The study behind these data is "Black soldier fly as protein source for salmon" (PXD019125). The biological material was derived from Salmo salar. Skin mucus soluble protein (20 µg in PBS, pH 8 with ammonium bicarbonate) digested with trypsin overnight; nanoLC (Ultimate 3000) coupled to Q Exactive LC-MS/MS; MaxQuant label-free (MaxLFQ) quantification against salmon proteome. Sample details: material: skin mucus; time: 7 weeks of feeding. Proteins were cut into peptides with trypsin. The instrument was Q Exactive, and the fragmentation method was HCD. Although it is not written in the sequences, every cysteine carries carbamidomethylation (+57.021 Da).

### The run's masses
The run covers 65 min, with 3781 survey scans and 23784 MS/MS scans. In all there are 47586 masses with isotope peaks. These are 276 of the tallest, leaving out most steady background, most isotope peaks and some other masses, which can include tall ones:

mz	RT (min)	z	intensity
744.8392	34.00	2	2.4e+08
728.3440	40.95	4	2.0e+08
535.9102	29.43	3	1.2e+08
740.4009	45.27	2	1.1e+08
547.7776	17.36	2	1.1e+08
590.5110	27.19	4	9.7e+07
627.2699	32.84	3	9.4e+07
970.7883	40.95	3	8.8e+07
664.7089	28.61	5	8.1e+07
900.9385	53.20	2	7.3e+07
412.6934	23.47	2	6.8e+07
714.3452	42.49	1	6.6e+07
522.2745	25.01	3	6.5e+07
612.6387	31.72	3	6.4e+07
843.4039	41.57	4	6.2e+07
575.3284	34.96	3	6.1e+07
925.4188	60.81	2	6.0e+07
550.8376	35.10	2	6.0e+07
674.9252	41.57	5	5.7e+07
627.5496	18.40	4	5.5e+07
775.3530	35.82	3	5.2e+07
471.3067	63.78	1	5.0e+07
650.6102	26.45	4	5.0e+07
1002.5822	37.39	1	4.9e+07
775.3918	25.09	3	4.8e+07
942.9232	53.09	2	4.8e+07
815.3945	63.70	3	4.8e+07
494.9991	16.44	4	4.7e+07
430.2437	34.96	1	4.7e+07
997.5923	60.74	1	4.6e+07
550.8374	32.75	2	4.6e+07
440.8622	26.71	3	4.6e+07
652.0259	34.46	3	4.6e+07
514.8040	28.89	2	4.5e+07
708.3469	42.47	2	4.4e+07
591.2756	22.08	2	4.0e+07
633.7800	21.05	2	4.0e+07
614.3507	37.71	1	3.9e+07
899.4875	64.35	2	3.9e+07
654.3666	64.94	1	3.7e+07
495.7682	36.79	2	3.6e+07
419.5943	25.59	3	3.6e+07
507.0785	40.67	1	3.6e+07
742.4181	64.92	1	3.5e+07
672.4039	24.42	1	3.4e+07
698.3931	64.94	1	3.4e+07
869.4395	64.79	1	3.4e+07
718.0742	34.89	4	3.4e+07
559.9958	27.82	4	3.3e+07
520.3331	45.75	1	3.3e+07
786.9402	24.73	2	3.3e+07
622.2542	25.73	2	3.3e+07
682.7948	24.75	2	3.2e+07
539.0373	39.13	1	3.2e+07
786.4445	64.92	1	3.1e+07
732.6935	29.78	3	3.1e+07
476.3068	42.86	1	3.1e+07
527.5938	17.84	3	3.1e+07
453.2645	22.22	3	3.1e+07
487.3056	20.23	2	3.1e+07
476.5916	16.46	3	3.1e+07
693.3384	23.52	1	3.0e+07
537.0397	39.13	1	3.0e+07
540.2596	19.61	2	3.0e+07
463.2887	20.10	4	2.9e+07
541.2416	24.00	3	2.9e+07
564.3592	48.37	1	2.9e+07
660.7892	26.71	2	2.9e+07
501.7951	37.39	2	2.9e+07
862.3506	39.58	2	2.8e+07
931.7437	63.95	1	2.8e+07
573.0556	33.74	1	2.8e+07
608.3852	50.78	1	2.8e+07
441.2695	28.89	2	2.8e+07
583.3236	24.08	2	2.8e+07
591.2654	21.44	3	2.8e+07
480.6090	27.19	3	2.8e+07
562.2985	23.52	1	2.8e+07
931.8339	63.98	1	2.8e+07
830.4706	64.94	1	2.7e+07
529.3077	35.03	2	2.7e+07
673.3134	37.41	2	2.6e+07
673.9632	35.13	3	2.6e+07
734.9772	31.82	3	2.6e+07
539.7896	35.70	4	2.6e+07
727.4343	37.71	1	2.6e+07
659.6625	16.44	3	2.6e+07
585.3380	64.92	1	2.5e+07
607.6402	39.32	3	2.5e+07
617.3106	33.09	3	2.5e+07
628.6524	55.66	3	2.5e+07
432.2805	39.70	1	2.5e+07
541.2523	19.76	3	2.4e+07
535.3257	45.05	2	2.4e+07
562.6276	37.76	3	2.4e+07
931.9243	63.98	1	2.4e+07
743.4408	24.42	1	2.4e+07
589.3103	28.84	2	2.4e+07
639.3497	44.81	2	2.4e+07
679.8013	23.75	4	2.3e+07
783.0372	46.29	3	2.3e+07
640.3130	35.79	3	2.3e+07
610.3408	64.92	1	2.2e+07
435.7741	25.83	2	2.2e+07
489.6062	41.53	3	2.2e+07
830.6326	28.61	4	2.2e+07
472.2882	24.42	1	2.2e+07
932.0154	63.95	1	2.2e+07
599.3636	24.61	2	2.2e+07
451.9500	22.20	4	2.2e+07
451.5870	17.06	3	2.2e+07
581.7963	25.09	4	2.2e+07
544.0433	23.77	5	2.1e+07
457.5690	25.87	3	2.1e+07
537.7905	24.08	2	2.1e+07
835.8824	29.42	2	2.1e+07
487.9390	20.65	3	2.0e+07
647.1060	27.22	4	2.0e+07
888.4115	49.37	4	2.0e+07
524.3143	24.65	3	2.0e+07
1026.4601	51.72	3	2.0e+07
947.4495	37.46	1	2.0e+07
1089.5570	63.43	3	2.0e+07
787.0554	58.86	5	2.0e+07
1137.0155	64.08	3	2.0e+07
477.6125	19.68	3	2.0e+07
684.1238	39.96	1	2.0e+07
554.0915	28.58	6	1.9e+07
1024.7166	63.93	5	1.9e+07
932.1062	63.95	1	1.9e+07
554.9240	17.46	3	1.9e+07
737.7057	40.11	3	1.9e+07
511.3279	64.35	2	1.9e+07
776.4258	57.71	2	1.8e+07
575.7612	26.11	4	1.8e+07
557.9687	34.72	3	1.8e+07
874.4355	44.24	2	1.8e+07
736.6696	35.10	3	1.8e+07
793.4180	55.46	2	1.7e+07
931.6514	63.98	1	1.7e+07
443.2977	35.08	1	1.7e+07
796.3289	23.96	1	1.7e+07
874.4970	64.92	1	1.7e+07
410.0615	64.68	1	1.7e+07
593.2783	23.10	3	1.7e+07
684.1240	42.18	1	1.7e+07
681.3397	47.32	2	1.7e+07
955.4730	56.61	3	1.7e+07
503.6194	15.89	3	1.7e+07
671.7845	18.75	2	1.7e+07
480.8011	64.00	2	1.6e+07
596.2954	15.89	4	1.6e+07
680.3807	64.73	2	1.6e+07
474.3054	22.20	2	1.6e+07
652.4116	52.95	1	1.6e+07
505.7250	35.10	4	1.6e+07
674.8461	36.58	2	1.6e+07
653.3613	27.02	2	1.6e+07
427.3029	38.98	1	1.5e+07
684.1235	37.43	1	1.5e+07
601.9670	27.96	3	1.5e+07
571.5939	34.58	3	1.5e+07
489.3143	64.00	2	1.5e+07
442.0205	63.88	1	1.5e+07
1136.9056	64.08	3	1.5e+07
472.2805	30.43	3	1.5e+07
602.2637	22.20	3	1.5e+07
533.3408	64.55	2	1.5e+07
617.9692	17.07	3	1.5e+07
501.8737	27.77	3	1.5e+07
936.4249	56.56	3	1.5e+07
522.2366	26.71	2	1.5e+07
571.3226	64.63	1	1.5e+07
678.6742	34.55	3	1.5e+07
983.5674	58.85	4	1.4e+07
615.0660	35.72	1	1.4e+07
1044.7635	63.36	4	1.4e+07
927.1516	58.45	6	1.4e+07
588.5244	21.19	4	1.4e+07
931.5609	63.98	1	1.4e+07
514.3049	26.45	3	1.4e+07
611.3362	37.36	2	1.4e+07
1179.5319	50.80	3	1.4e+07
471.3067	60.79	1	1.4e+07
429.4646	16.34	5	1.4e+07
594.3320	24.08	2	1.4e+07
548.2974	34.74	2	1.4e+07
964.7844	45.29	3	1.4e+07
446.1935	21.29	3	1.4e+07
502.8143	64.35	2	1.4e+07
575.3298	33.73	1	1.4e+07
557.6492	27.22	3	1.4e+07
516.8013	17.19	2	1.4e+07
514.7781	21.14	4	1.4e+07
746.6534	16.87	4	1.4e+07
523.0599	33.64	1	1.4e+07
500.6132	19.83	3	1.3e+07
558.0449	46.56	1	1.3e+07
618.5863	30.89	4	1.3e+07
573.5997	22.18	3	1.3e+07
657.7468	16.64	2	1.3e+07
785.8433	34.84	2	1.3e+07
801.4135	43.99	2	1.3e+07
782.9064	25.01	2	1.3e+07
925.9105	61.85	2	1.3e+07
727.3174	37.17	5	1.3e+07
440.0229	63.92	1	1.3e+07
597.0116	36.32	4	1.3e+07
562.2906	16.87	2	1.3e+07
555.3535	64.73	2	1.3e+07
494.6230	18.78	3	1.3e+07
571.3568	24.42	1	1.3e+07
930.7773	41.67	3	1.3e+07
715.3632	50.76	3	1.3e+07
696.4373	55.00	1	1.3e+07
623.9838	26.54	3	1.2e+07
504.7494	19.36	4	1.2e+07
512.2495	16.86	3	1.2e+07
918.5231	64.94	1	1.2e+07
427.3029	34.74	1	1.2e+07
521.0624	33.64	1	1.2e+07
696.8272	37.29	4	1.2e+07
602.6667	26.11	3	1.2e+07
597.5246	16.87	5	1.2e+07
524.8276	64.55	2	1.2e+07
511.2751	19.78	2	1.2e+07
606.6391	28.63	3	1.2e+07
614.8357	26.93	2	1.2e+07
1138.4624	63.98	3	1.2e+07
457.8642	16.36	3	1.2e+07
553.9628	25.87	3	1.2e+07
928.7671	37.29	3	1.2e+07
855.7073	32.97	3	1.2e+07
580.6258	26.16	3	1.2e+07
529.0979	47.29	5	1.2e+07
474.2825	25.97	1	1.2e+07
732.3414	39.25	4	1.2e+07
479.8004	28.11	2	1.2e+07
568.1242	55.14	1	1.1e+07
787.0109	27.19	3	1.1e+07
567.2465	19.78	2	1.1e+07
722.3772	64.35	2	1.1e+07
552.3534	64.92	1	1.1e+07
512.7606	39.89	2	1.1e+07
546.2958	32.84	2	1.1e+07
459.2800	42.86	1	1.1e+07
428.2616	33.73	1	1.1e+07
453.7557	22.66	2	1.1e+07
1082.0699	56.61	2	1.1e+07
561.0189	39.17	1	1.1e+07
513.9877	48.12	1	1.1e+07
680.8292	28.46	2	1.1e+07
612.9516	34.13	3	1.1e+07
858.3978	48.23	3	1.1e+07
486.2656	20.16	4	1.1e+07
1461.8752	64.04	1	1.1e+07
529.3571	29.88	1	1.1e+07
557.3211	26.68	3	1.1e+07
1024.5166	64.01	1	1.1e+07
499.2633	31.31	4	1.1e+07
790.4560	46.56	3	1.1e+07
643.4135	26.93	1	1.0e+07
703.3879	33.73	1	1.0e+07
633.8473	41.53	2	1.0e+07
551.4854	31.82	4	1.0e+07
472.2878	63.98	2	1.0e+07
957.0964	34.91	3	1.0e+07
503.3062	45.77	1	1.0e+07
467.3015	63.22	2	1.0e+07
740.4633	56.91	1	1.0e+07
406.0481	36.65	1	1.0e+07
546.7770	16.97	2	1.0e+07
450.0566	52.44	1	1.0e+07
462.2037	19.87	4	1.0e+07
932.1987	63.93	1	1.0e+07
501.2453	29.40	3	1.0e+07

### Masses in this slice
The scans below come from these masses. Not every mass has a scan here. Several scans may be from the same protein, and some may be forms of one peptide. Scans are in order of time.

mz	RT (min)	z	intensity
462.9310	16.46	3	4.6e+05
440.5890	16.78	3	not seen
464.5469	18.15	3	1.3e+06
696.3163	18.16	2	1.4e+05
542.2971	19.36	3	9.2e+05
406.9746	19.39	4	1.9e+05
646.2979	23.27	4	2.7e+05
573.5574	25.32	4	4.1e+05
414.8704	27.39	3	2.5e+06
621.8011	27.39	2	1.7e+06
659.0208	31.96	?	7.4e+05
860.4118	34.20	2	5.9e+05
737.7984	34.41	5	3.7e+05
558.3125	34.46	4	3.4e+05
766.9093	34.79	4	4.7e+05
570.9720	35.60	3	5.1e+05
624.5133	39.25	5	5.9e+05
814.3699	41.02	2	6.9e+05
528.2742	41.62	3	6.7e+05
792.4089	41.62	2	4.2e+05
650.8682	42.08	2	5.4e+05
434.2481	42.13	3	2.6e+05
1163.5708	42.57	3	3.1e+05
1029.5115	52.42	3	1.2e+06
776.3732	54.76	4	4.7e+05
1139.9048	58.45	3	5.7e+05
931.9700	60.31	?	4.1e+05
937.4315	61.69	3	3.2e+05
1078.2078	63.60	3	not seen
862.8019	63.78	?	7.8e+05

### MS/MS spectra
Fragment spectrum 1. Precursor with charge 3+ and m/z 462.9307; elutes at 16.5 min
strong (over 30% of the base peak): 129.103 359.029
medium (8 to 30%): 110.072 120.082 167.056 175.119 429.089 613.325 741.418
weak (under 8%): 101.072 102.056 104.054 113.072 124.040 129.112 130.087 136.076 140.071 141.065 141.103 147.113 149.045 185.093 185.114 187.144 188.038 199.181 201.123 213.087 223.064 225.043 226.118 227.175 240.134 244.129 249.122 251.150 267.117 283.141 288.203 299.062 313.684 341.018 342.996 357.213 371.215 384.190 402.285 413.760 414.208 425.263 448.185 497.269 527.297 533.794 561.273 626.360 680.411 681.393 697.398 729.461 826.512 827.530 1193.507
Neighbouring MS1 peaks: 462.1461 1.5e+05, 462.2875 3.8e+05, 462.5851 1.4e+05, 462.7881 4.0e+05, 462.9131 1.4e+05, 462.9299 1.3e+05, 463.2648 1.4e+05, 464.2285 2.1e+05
Top hit: GM(+15.99)KDIPGGKINIK
Probability correct: 90%
From: Profilin (LOC123728780, A0ABM3DFU5)
Annotated peaks: 129.103 y1-H2O | 130.087 y1-NH3 | 104.054 M immonium | 147.113 y1 | 413.760 y8++ | 729.461 y7 | 384.190 b4-CH4SO | 448.185 b4 | 497.269 b5-CH4SO | 826.512 y8 | 357.213 y3-NH3 | 141.065 b2-CH4SO | 561.273 b5

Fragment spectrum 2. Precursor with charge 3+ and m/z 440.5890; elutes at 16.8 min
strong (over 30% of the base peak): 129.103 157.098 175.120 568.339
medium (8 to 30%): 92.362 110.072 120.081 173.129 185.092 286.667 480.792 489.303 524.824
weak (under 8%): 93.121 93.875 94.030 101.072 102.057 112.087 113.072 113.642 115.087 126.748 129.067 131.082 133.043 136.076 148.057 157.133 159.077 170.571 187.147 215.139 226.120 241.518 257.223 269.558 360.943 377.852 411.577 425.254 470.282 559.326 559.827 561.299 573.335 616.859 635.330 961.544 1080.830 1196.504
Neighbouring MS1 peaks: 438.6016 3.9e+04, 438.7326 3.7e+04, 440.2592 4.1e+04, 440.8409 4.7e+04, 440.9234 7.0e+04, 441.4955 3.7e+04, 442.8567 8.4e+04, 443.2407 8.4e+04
Top hit: SPSAPSRVIHLR
Probability correct: 99%
From: Polypyrimidine tract-binding protein 1 isoform X1 (ptbp1, A0ABM3D6I6)
Annotated peaks: 568.339 y10++ | 175.120 y1 | 157.098 a2 | 489.303 y8++ | 524.824 y9++ | 110.072 H immonium | 185.092 b2 | 480.792 y8-NH3++ | 559.827 y10-NH3++ | 559.326 y10-H2O++ | 616.859 y11++ | 131.082 internal SA-CO | 573.335 b11++ | 411.577 y11+++ | 425.254 y3 | 159.077 internal SA | 112.087 R-NH3 immonium

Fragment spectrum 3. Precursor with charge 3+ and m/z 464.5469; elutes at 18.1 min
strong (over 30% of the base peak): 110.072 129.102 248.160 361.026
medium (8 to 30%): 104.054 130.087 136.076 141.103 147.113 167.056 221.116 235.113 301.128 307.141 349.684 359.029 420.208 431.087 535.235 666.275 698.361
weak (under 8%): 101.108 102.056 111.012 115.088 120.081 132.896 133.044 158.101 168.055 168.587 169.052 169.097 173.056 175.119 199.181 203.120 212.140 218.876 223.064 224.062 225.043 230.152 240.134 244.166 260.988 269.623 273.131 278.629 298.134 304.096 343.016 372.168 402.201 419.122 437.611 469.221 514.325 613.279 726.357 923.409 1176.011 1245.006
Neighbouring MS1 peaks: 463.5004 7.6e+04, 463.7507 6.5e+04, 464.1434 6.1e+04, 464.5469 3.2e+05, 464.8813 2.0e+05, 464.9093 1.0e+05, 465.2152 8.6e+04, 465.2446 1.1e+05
Top hit: PAYHSGLMDGDTK
Probability correct: 99%
From: Actin-related protein 2/3 complex subunit 3 (ARPC3, B5X6M8)
Annotated peaks: 129.102 y1-H2O | 248.160 y2 | 110.072 H immonium | 104.054 M immonium | 147.113 y1 | 130.087 y1-NH3 | 535.235 y5 | 136.076 Y immonium | 141.103 a2 | 666.275 y6 | 698.361 a7 | 235.113 b4++ | 307.141 b6++ | 420.208 y4 | 301.128 internal YH | 169.097 b2 | 298.134 b6-H2O++ | 923.409 y9 | 726.357 b7 | 419.122 internal MDGD | 402.201 y4-H2O | 269.623 b5-H2O++ | 372.168 internal AYH | 173.056 internal DG | 613.279 b6 | 469.221 b4 | 230.152 y2-H2O | 278.629 b5++ | 304.096 internal MDG | 101.108 K immonium

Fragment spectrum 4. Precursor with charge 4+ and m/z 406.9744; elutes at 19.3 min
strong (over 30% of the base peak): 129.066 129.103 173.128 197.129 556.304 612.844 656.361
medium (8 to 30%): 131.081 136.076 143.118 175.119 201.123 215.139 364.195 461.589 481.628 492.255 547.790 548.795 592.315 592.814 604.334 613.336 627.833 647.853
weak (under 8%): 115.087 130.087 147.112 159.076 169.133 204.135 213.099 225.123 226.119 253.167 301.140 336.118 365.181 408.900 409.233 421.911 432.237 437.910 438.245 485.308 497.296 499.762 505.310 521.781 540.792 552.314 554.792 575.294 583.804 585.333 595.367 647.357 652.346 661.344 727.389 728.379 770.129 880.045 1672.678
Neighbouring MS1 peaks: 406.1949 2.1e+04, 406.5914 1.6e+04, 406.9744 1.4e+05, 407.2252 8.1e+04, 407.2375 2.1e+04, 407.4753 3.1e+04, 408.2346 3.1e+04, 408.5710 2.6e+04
Top hit: EIASLIRDTERHGK
Probability correct: 99%
From: Macrophage-capping protein (LOC106608675, A0A1S3SD32)
Annotated peaks: 656.361 y11++ | 612.844 y10++ | 129.103 y1-H2O | 556.304 y9++ | 215.139 a2 | 604.334 y10-NH3++ | 364.195 y6++ | 547.790 y9-NH3++ | 461.589 y12+++ | 647.853 y11-NH3++ | 497.296 y4 | 130.087 y1-NH3 | 647.357 y11-H2O++ | 438.245 y11+++ isotope | 727.389 y6 | 437.910 y11+++ | 225.123 b2-H2O | 409.233 y10+++ isotope | 204.135 y2 | 499.762 y8++ | 408.900 y10+++ | 147.112 y1

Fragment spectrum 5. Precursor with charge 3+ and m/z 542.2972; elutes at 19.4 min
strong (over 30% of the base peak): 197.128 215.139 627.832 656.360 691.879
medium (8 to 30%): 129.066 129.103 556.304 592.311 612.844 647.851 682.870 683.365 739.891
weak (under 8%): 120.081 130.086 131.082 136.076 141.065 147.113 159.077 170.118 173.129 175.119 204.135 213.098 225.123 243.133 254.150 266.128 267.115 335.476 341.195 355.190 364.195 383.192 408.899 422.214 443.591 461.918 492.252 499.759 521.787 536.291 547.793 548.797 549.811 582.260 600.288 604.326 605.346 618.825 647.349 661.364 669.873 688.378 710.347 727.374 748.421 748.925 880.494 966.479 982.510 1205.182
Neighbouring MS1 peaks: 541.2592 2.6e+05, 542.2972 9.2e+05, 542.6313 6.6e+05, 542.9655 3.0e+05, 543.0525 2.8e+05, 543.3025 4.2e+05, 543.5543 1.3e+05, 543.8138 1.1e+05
The same neutral mass as scan 4, in a different charge state and at about the same time. The peaks in common include scan 4's y1, y2, y6, y6++, y8++, y9++, y10++ and y11++.
Top hit: EIASLIRDTERHGK
Probability correct: 99%
From: Macrophage-capping protein (LOC106608675, A0A1S3SD32)
Annotated peaks: 691.879 y12++ | 215.139 a2 | 656.360 y11++ | 129.103 y1-H2O | 612.844 y10++ | 683.365 y12-NH3++ | 556.304 y9++ | 647.851 y11-NH3++ | 682.870 y12-H2O++ | 739.891 b13++ | 499.759 y8++ | 727.374 y6 | 225.123 b2-H2O | 604.326 y10-NH3++ | 130.086 y1-NH3 | 364.195 y6++ | 383.192 b4-H2O | 341.195 y3 | 547.793 y9-NH3++ | 204.135 y2 | 748.925 y13++ isotope | 880.494 b8-H2O | 748.421 y13++ | 536.291 prec-H2O+++ | 982.510 b9-NH3 | 647.349 y11-H2O++ | 710.347 y6-NH3 | 243.133 b2 | 131.082 internal AS-CO | 159.077 internal AS | 147.113 y1 | 141.065 internal AS-H2O | 355.190 y6-H2O++

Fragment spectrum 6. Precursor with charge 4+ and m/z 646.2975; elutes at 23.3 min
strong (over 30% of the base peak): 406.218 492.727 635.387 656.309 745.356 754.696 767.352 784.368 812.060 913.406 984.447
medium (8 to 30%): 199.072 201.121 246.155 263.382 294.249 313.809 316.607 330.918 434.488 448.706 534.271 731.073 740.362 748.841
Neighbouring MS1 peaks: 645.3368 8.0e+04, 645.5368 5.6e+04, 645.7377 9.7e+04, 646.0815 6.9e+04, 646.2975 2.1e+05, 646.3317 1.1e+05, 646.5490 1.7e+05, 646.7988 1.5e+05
Top hit: SAKHWELTGEGCEIAEQGSHEAR
Probability correct: 60%
From: Phenylalanine--tRNA ligase alpha subunit (LOC106601350, A0A1S3R9E7), if the peptide is right
Annotated peaks: 984.447 y9 | 913.406 y8 | 656.309 y6 | 492.727 y9++ | 784.368 y7 | 406.218 b4-H2O | 246.155 y2

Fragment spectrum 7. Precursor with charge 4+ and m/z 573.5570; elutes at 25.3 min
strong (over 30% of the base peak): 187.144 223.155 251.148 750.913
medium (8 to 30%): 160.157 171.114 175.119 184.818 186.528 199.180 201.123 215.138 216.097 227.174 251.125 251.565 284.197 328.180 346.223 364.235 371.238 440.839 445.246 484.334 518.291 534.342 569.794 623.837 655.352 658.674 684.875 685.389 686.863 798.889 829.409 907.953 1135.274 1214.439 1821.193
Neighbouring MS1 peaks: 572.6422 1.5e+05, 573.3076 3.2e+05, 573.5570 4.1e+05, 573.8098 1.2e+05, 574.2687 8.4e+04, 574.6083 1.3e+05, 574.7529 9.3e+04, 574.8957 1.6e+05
Top hit: HLLIGVSSDRGLCGAVHSNVAK selected as M+1
Probability correct: 90%
From: ATP synthase subunit gamma (atp5f1c, A0A1S3SG58)
Annotated peaks: 251.148 b2 | 223.155 a2 | 655.352 y6 | 829.409 y16++ | 199.180 internal LL-CO | 346.223 b3-H2O | 518.291 y5 | 328.180 y6++ | 658.674 b19+++ | 201.123 y2-NH3 | 364.235 b3 | 284.197 internal LIG | 569.794 y11-NH3++ | 684.875 y13++ | 534.342 b5 | 171.114 internal IG | 227.174 internal LL

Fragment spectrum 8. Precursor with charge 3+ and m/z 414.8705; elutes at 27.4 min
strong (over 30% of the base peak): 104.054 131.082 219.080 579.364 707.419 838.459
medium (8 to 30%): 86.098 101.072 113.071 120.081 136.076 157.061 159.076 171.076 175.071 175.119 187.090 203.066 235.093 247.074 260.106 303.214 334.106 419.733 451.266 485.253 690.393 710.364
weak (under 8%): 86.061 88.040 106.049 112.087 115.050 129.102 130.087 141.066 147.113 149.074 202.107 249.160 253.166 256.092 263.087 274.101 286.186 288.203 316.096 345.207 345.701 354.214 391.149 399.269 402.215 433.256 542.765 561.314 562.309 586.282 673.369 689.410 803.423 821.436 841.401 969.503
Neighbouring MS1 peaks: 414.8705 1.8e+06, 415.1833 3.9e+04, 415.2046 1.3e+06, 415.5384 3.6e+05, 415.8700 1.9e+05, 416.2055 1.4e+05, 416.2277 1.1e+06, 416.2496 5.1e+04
Top hit: ASDMMQYLRK
Probability correct: 99%
From: Profilin (LOC123728780, A0ABM3DFU5)
Annotated peaks: 104.054 M immonium | 707.419 y5 | 131.082 a2 | 838.459 y6 | 579.364 y4 | 219.080 internal DM-CO | 159.076 b2 | 247.074 internal DM | 203.066 internal SD | 334.106 internal SDM | 690.393 y5-NH3 | 303.214 y2 | 175.071 internal SD-CO | 101.072 Q immonium | 260.106 internal MQ | 419.733 y6++ | 86.098 L/I immonium | 485.253 y7++ | 235.093 internal MM-CO | 136.076 Y immonium | 345.701 y5-NH3++ | 286.186 y2-NH3 | 129.102 y1-H2O | 969.503 y7 | 147.113 y1 | 316.096 internal SDM-H2O | 821.436 y6-NH3 | 274.101 b3 | 586.282 y9++ | 256.092 b3-H2O | 88.040 D immonium | 141.066 b2-H2O | 130.087 y1-NH3 | 542.765 y8++ | 399.269 y3-NH3 | 433.256 internal YLR | 263.087 internal MM | 112.087 R-NH3 immonium | 354.214 y5++ | 561.314 internal QYLR | 391.149 internal MMQ

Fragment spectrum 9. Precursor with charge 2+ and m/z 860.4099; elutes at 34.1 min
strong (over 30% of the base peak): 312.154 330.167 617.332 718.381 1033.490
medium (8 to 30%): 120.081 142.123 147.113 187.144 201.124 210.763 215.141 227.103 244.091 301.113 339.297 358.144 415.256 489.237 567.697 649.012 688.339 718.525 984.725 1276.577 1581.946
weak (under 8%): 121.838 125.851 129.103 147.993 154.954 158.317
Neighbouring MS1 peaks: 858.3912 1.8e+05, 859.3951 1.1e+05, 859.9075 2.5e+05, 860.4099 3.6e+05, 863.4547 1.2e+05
Top hit: ITDINEGEETPEMLK selected as M+1
Probability correct: 99%
From: Macrophage-capping protein (LOC106608675, A0A1S3SD32)
Annotated peaks: 617.332 y5 | 330.167 b3 | 1033.490 y9 | 718.381 y6 | 312.154 b3-H2O | 1276.577 y11 | 227.103 internal PE | 358.144 internal PEM | 215.141 b2 | 187.144 a2 | 147.113 y1 | 301.113 internal NEG | 129.103 y1-H2O

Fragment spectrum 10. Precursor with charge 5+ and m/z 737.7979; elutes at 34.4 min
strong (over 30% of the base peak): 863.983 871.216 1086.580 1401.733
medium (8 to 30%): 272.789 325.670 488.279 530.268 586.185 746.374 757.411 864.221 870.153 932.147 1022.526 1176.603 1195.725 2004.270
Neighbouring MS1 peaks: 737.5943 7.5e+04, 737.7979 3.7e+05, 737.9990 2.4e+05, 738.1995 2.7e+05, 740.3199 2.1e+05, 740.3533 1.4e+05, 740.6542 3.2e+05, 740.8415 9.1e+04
Top hit: ACGVSRPVIATSVTIKEGSQLKPQIQSTQMAIER selected as M+1
Probability correct: 60%
From: NHP2-like protein 1 (LOC106606728, A0ABM3F1R8), if the peptide is right
Annotated peaks: 1401.733 y12 | 1086.580 y19++ | 1022.526 y18++ | 1176.603 y10 | 488.279 y4

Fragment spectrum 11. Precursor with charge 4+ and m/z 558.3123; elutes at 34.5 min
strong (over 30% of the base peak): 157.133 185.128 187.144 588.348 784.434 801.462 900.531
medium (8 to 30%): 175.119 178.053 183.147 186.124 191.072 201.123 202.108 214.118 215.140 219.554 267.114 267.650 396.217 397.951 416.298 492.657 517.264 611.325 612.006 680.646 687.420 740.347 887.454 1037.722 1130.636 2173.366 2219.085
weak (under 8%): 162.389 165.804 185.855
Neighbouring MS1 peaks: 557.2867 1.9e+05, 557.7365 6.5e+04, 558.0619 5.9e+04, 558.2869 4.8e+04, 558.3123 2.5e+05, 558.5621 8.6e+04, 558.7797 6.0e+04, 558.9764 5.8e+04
Top hit: IATLTGEGKEVMVVNVGDKLR selected as M+1
Probability correct: 90%
From: ATP synthase subunit gamma (atp5f1c, A0A1S3SG58)
Annotated peaks: 588.348 y5 | 801.462 y7 | 187.144 internal TL-CO | 900.531 y8 | 157.133 a2 | 185.128 b2 | 784.434 y7-NH3 | 186.124 internal GK | 687.420 y6 | 416.298 y3 | 175.119 y1 | 1130.636 y10 | 215.140 internal TL | 214.118 internal VN

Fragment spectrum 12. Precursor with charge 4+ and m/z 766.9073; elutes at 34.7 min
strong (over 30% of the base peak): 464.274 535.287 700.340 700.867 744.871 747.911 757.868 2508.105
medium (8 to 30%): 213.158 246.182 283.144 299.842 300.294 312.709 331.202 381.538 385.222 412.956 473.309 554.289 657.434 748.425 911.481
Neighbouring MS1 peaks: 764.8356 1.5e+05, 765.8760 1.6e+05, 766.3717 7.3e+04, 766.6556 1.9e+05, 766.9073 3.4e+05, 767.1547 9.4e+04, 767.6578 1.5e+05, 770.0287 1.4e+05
Top hit: RVEKVDGGLDSQDVATSLGVDHQAIVGAVK selected as M+1
Probability correct: 60%
From: Phenylalanine--tRNA ligase alpha subunit (LOC106601350, A0A1S3R9E7), if the peptide is right
Annotated peaks: 700.340 b13++ | 535.287 b10++ | 747.911 y15++ | 473.309 y5 | 657.434 y7 | 385.222 b3 | 246.182 y2

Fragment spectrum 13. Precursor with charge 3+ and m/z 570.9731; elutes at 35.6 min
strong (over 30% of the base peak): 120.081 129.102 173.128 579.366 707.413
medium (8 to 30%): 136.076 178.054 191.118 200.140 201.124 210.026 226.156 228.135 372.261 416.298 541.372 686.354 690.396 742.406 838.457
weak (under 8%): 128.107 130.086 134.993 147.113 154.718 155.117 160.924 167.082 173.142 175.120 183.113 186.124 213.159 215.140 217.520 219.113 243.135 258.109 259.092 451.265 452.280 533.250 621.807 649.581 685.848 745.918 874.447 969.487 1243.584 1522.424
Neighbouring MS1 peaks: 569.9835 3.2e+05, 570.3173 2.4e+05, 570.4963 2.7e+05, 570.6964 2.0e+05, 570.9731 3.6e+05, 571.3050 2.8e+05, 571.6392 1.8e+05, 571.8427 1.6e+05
Compared with scan 8, the neutral mass is about 468.31 Da heavier. Shared peaks include that scan's y1, y4, y5, y6 and y7. Moved by the same mass: that scan's b3 to 742.406 (b7 here).
Top hit: INIKASDMMQYLRK
Probability correct: 99%
From: Profilin (LOC123728780, A0ABM3DFU5)
Annotated peaks: 129.102 y1-H2O | 707.413 y5 | 579.366 y4 | 228.135 b2 | 226.156 b4-H2O++ | 200.140 a2 | 690.396 y5-NH3 | 136.076 Y immonium | 838.457 y6 | 742.406 b7 | 416.298 y3 | 686.354 y11++ isotope | 621.807 y10++ | 969.487 y7 | 147.113 y1 | 685.848 y11++ | 130.086 y1-NH3 | 452.280 b4-NH3

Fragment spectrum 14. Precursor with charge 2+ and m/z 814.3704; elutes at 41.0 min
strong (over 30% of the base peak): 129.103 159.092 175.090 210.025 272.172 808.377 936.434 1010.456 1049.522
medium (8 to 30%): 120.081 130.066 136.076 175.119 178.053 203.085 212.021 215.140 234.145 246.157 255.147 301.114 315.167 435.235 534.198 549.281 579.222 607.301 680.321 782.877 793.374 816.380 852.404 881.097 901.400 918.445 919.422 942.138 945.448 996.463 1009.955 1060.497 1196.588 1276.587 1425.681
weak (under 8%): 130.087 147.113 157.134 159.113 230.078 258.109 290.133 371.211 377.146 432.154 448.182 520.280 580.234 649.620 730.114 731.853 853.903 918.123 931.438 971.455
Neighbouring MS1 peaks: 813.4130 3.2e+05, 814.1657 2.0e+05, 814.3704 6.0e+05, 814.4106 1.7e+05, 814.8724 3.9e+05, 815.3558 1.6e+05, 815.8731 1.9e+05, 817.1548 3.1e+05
Top hit: MADNFIQQMNYPR
Probability correct: 99%
From: Macrophage-capping protein (LOC106608675, A0A1S3SD32)
Annotated peaks: 936.434 y7 | 1049.522 y8 | 272.172 y2 | 808.377 y6 | 175.090 a2 | 1196.588 y9 | 120.081 F immonium | 579.222 b5 | 175.119 y1 | 680.321 y5 | 136.076 Y immonium | 435.235 y3 | 301.114 internal ADN | 549.281 y4 | 203.085 b2 | 255.147 y2-NH3 | 448.182 internal ADNF | 377.146 internal DNF | 230.078 internal DN | 432.154 b4

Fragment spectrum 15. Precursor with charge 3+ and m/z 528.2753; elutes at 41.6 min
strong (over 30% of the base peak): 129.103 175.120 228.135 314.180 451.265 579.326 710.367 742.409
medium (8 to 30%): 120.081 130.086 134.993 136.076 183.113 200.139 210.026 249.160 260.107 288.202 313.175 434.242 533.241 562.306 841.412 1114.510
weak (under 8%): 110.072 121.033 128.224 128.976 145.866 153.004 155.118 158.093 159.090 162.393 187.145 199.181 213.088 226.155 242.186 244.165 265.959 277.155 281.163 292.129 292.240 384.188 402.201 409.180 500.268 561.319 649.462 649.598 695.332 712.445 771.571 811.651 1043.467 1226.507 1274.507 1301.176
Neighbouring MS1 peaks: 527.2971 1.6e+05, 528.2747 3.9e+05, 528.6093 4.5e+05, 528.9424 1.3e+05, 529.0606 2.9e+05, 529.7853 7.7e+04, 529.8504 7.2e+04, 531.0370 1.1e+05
Against scan 13, the neutral mass is about 128.09 Da lighter. Shared peaks include that scan's b2 and b7. Moved by the same mass: scan 13's y3 to 288.202 (y2 here), y4 to 451.265 (y3 here), y5 to 579.326 (y4 here), y6 to 710.367 (y5 here), y7 to 841.412 (y6 here).
Top hit: INIKASDMMQYLR
Probability correct: 99%
From: Profilin (LOC123728780, A0ABM3DFU5)
Annotated peaks: 579.326 y4 | 175.120 y1 | 451.265 y3 | 710.367 y5 | 228.135 b2 | 742.409 b7 | 562.306 y4-NH3 | 136.076 Y immonium | 1114.510 y9 | 200.139 a2 | 841.412 y6 | 288.202 y2 | 434.242 y3-NH3 | 249.160 internal YL-CO | 260.107 internal MQ | 561.319 y4-H2O | 242.186 internal IK | 1043.467 y8 | 277.155 internal YL | 402.201 internal KASD | 292.129 internal QY | 226.155 b4-H2O++ | 158.093 y1-NH3

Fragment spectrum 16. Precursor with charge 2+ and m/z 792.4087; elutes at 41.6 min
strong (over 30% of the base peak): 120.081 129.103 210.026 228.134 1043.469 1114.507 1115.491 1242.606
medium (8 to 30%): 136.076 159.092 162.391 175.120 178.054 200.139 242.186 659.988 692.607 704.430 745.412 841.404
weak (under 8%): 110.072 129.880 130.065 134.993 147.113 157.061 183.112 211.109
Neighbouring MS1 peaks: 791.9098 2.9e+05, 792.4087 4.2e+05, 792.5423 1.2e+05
Top hit: INIKASDMMQYLR selected as M+1
Probability correct: 99%
From: Profilin (LOC123728780, A0ABM3DFU5)
Annotated peaks: 1114.507 y9 | 228.134 b2 | 1043.469 y8 | 1242.606 y10 | 841.404 y6 | 136.076 Y immonium | 175.120 y1 | 200.139 a2 | 242.186 internal IK | 211.109 b2-NH3

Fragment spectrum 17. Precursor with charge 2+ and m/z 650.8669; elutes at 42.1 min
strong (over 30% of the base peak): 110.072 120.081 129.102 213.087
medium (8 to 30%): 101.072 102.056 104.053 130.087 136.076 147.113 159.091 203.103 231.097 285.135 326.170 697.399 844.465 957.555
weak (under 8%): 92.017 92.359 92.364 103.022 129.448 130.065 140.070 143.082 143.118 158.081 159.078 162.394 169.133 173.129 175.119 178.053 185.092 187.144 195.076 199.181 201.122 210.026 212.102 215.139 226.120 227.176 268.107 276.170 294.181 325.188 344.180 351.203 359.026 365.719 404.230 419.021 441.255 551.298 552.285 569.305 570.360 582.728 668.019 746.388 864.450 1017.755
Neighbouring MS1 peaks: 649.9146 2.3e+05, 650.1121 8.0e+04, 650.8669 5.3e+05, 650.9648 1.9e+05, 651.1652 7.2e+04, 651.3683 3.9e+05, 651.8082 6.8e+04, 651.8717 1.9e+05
Top hit: ETIIFKQFFK
Probability correct: 99%
From: Macrophage-capping protein (LOC106608675, A0A1S3SD32)
Annotated peaks: 129.102 y1-H2O | 120.081 F immonium | 213.087 b2-H2O | 147.113 y1 | 844.465 y6 | 326.170 b3-H2O | 231.097 b2 | 697.399 y5 | 102.056 a1 | 130.087 y1-NH3 | 203.103 a2 | 101.072 Q immonium | 957.555 y7 | 199.181 internal II-CO | 187.144 internal TI-CO | 551.298 y4-H2O | 276.170 y2-H2O | 215.139 internal TI | 294.181 y2 | 441.255 y3 | 404.230 internal FKQ | 569.305 y4 | 344.180 b3 | 552.285 y4-NH3 | 227.176 internal II

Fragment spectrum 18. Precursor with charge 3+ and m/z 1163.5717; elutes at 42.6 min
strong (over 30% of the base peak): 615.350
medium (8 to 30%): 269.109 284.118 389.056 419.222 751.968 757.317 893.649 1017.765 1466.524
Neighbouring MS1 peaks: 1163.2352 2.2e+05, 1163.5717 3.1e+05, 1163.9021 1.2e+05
Top hit: SVGDGETVEFDVVEGEKGAEAANVTGPAGVPVQGSK selected as M+2
Probability correct: 60%
From: Y-box-binding protein 1 (ybx1, A0ABM3CZI9), if the peptide is right
Annotated peaks: 615.350 y6 | 419.222 y4

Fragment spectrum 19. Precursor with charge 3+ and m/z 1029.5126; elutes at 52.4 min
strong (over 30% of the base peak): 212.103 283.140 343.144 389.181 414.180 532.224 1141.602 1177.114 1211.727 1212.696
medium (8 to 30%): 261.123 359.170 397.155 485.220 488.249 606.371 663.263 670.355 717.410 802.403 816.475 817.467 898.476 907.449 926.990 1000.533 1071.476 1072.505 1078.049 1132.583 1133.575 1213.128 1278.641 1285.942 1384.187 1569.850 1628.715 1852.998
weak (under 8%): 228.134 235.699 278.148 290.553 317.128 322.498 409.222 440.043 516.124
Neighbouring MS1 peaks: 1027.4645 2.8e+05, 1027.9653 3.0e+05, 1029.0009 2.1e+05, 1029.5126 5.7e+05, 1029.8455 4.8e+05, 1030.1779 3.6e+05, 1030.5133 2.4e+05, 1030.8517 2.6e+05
Top hit: (+42.01)-MFPNMAAPGQFGPETQEPGLKVWRVEK
Probability correct: 90%
From: Macrophage-capping protein (LOC106608675, A0A1S3SD32)
Annotated peaks: 1141.602 y20++ | 1211.727 y10 | 1177.114 y21++ | 414.180 internal PNMA | 343.144 internal PNM | 283.140 internal PGQ | 532.224 b4 | 1132.583 y20-H2O++ | 485.220 internal PNMAA | 1000.533 y17++ | 816.475 y6 | 606.371 y10++ | 1569.850 y13 | 1852.998 y16 | 663.263 b5 | 898.476 y15++ | 926.990 y16++ | 717.410 y5 | 359.170 internal FPN | 317.128 internal NMA

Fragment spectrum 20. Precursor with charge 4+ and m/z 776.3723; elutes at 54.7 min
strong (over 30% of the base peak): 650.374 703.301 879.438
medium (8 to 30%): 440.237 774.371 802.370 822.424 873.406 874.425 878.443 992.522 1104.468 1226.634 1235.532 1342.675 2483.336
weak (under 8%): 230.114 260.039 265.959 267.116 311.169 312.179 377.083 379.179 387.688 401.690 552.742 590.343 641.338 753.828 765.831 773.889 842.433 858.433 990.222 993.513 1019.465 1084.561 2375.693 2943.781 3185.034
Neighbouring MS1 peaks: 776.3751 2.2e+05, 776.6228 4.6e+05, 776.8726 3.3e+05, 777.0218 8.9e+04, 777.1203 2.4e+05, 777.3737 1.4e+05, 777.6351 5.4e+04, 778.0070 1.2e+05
Top hit: SSRDEQVACAMLATQLDSFLGGDPIQHR
Probability correct: 90%
From: Macrophage-capping protein (LOC106608675, A0A1S3SD32)
Annotated peaks: 650.374 y5 | 879.438 y8 | 703.301 b6 | 992.522 y9 | 873.406 b8 | 1104.468 b10 | 1226.634 y11 | 774.371 a7 | 440.237 y3 | 822.424 y7 | 1235.532 b11 | 802.370 b7 | 842.433 y15++ | 401.690 b7++ | 552.742 b10++ | 230.114 internal TQ | 312.179 y2

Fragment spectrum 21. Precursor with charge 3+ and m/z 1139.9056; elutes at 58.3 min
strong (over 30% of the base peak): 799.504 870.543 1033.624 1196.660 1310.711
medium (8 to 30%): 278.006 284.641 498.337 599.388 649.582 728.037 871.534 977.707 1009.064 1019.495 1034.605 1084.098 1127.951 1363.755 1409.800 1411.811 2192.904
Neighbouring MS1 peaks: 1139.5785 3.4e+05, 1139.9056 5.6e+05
Top hit: GKNQAFLEMNTVDQAQTMVNYYATVTPLIR selected as M+1
Probability correct: 85%
From: Polypyrimidine tract-binding protein 1 isoform X1 (ptbp1, A0ABM3D6I6)
Annotated peaks: 1310.711 y11 | 1033.624 y9 | 870.543 y8 | 1196.660 y10 | 799.504 y7 | 599.388 y5 | 1409.800 y12 | 1019.495 b9 | 498.337 y4

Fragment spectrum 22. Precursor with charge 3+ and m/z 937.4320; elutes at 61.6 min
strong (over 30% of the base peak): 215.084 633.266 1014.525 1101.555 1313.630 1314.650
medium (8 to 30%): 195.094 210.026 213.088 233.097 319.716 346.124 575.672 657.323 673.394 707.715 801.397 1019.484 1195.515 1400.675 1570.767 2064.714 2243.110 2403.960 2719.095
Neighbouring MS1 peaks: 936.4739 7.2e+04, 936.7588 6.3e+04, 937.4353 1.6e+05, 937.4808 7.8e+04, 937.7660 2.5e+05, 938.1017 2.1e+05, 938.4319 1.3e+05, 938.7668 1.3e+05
Top hit: MTMPSWFDLMGLSPDSPEDEAGIKR
Probability correct: 90%
From: palmitoyl-protein hydrolase (lypa2, A0A1S3M283)
Annotated peaks: 1313.630 y12 | 1101.555 y10 | 633.266 internal PSWFD | 215.084 b2-H2O | 1014.525 y9 | 673.394 y6 | 346.124 b3-H2O | 1400.675 y13 | 657.323 y12++ | 1570.767 y15 | 213.088 internal PD | 233.097 b2

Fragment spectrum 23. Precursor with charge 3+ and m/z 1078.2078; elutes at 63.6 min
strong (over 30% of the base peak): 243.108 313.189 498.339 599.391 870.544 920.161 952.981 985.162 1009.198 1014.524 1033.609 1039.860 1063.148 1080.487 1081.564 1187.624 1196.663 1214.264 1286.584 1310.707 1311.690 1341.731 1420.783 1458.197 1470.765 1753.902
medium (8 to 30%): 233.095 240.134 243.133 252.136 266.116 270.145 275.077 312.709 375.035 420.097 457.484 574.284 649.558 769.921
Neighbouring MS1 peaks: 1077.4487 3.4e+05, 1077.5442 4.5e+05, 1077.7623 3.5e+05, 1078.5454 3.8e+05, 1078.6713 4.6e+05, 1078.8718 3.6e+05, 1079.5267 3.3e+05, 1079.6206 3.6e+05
Top hit: NQAFLEMNTVDQAQTMVNYYATVTPLIR selected as M+1
Probability correct: 75%
Competing matches: NQAFLEMNTVDQAQTMVN(+0.98)YYATVTPLIR, 5%
Deamidation and a 13C precursor both add about 1 Da.
From: Polypyrimidine tract-binding protein 1 isoform X1 (ptbp1, A0ABM3D6I6), if the peptide is right
Annotated peaks (first sequence): 1310.707 y11 | 1196.663 y10 | 1033.609 y9 | 599.391 y5 | 243.108 b2 | 498.339 y4 | 870.544 y8

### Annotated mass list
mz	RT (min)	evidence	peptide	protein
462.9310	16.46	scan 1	GM(+15.99)KDIPGGKINIK	Profilin (A0ABM3DFU5)
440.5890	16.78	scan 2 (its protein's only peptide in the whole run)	SPSAPSRVIHLR	ptbp1 (rests on one peptide)
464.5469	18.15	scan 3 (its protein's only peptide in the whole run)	PAYHSGLMDGDTK	ARPC3 (rests on one peptide)
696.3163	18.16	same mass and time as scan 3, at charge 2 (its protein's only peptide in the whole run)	PAYHSGLMDGDTK	ARPC3 (rests on one peptide)
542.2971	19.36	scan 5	EIASLIRDTERHGK	Macrophage-capping protein (A0A1S3SD32)
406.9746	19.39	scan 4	EIASLIRDTERHGK	Macrophage-capping protein (A0A1S3SD32)
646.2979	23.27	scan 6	SAKHWELTGEGCEIAEQGSHEAR (uncertain)	Phenylalanine--tRNA ligase alpha subunit (A0A1S3R9E7), if the peptide is right
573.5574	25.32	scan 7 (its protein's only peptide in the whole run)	HLLIGVSSDRGLCGAVHSNVAK selected as M+1	atp5f1c (rests on one peptide)
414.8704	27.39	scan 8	ASDMMQYLRK	Profilin (A0ABM3DFU5)
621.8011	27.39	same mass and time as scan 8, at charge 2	ASDMMQYLRK	Profilin (A0ABM3DFU5)
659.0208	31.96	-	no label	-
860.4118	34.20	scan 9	ITDINEGEETPEMLK selected as M+1	Macrophage-capping protein (A0A1S3SD32)
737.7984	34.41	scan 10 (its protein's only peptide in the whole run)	ACGVSRPVIATSVTIKEGSQLKPQIQSTQMAIER selected as M+1 (uncertain)	NHP2-like protein 1 (A0ABM3F1R8), if the peptide is right (rests on one peptide)
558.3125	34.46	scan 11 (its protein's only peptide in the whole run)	IATLTGEGKEVMVVNVGDKLR selected as M+1	atp5f1c (rests on one peptide)
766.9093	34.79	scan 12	RVEKVDGGLDSQDVATSLGVDHQAIVGAVK selected as M+1 (uncertain)	Phenylalanine--tRNA ligase alpha subunit (A0A1S3R9E7), if the peptide is right
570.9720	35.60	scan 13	INIKASDMMQYLRK	Profilin (A0ABM3DFU5)
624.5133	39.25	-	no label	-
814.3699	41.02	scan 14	MADNFIQQMNYPR	Macrophage-capping protein (A0A1S3SD32)
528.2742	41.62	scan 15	INIKASDMMQYLR	Profilin (A0ABM3DFU5)
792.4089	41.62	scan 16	INIKASDMMQYLR selected as M+1	Profilin (A0ABM3DFU5)
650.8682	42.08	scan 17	ETIIFKQFFK	Macrophage-capping protein (A0A1S3SD32)
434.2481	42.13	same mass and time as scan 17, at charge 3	ETIIFKQFFK	Macrophage-capping protein (A0A1S3SD32)
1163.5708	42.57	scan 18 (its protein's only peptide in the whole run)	SVGDGETVEFDVVEGEKGAEAANVTGPAGVPVQGSK selected as M+2 (uncertain)	ybx1, if the peptide is right (rests on one peptide)
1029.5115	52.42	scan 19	(+42.01)-MFPNMAAPGQFGPETQEPGLKVWRVEK	Macrophage-capping protein (A0A1S3SD32)
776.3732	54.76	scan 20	SSRDEQVACAMLATQLDSFLGGDPIQHR	Macrophage-capping protein (A0A1S3SD32)
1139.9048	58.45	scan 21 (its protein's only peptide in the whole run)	GKNQAFLEMNTVDQAQTMVNYYATVTPLIR selected as M+1	ptbp1 (rests on one peptide)
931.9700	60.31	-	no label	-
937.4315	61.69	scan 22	MTMPSWFDLMGLSPDSPEDEAGIKR	lypa2
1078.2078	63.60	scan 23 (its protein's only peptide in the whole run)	NQAFLEMNTVDQAQTMVNYYATVTPLIR selected as M+1 (uncertain)	ptbp1, if the peptide is right (rests on one peptide)
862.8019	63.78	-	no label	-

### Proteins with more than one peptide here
- Scans 1, 8, 13, 15 and 16: 4 peptides of Profilin (LOC123728780, A0ABM3DFU5). These scans cover residues 118-140 of its 143 residues.
- Scans 2 and 21: 2 peptides of Polypyrimidine tract-binding protein 1 isoform X1 (ptbp1, A0ABM3D6I6). These scans cover residues 79-90 and 119-148 of its 596 residues. Scan 23 may belong here too.
- Scans 4, 5, 9, 14, 17, 19 and 20: 6 peptides of Macrophage-capping protein (LOC106608675, A0A1S3SD32). These scans cover residues 18-44, 85-112, 207-220, 223-237, 325-337 and 350-359 of its 362 residues.
- Scans 7 and 11: 2 peptides of ATP synthase subunit gamma (atp5f1c, A0A1S3SG58). These scans cover residues 87-108 and 114-134 of its 293 residues.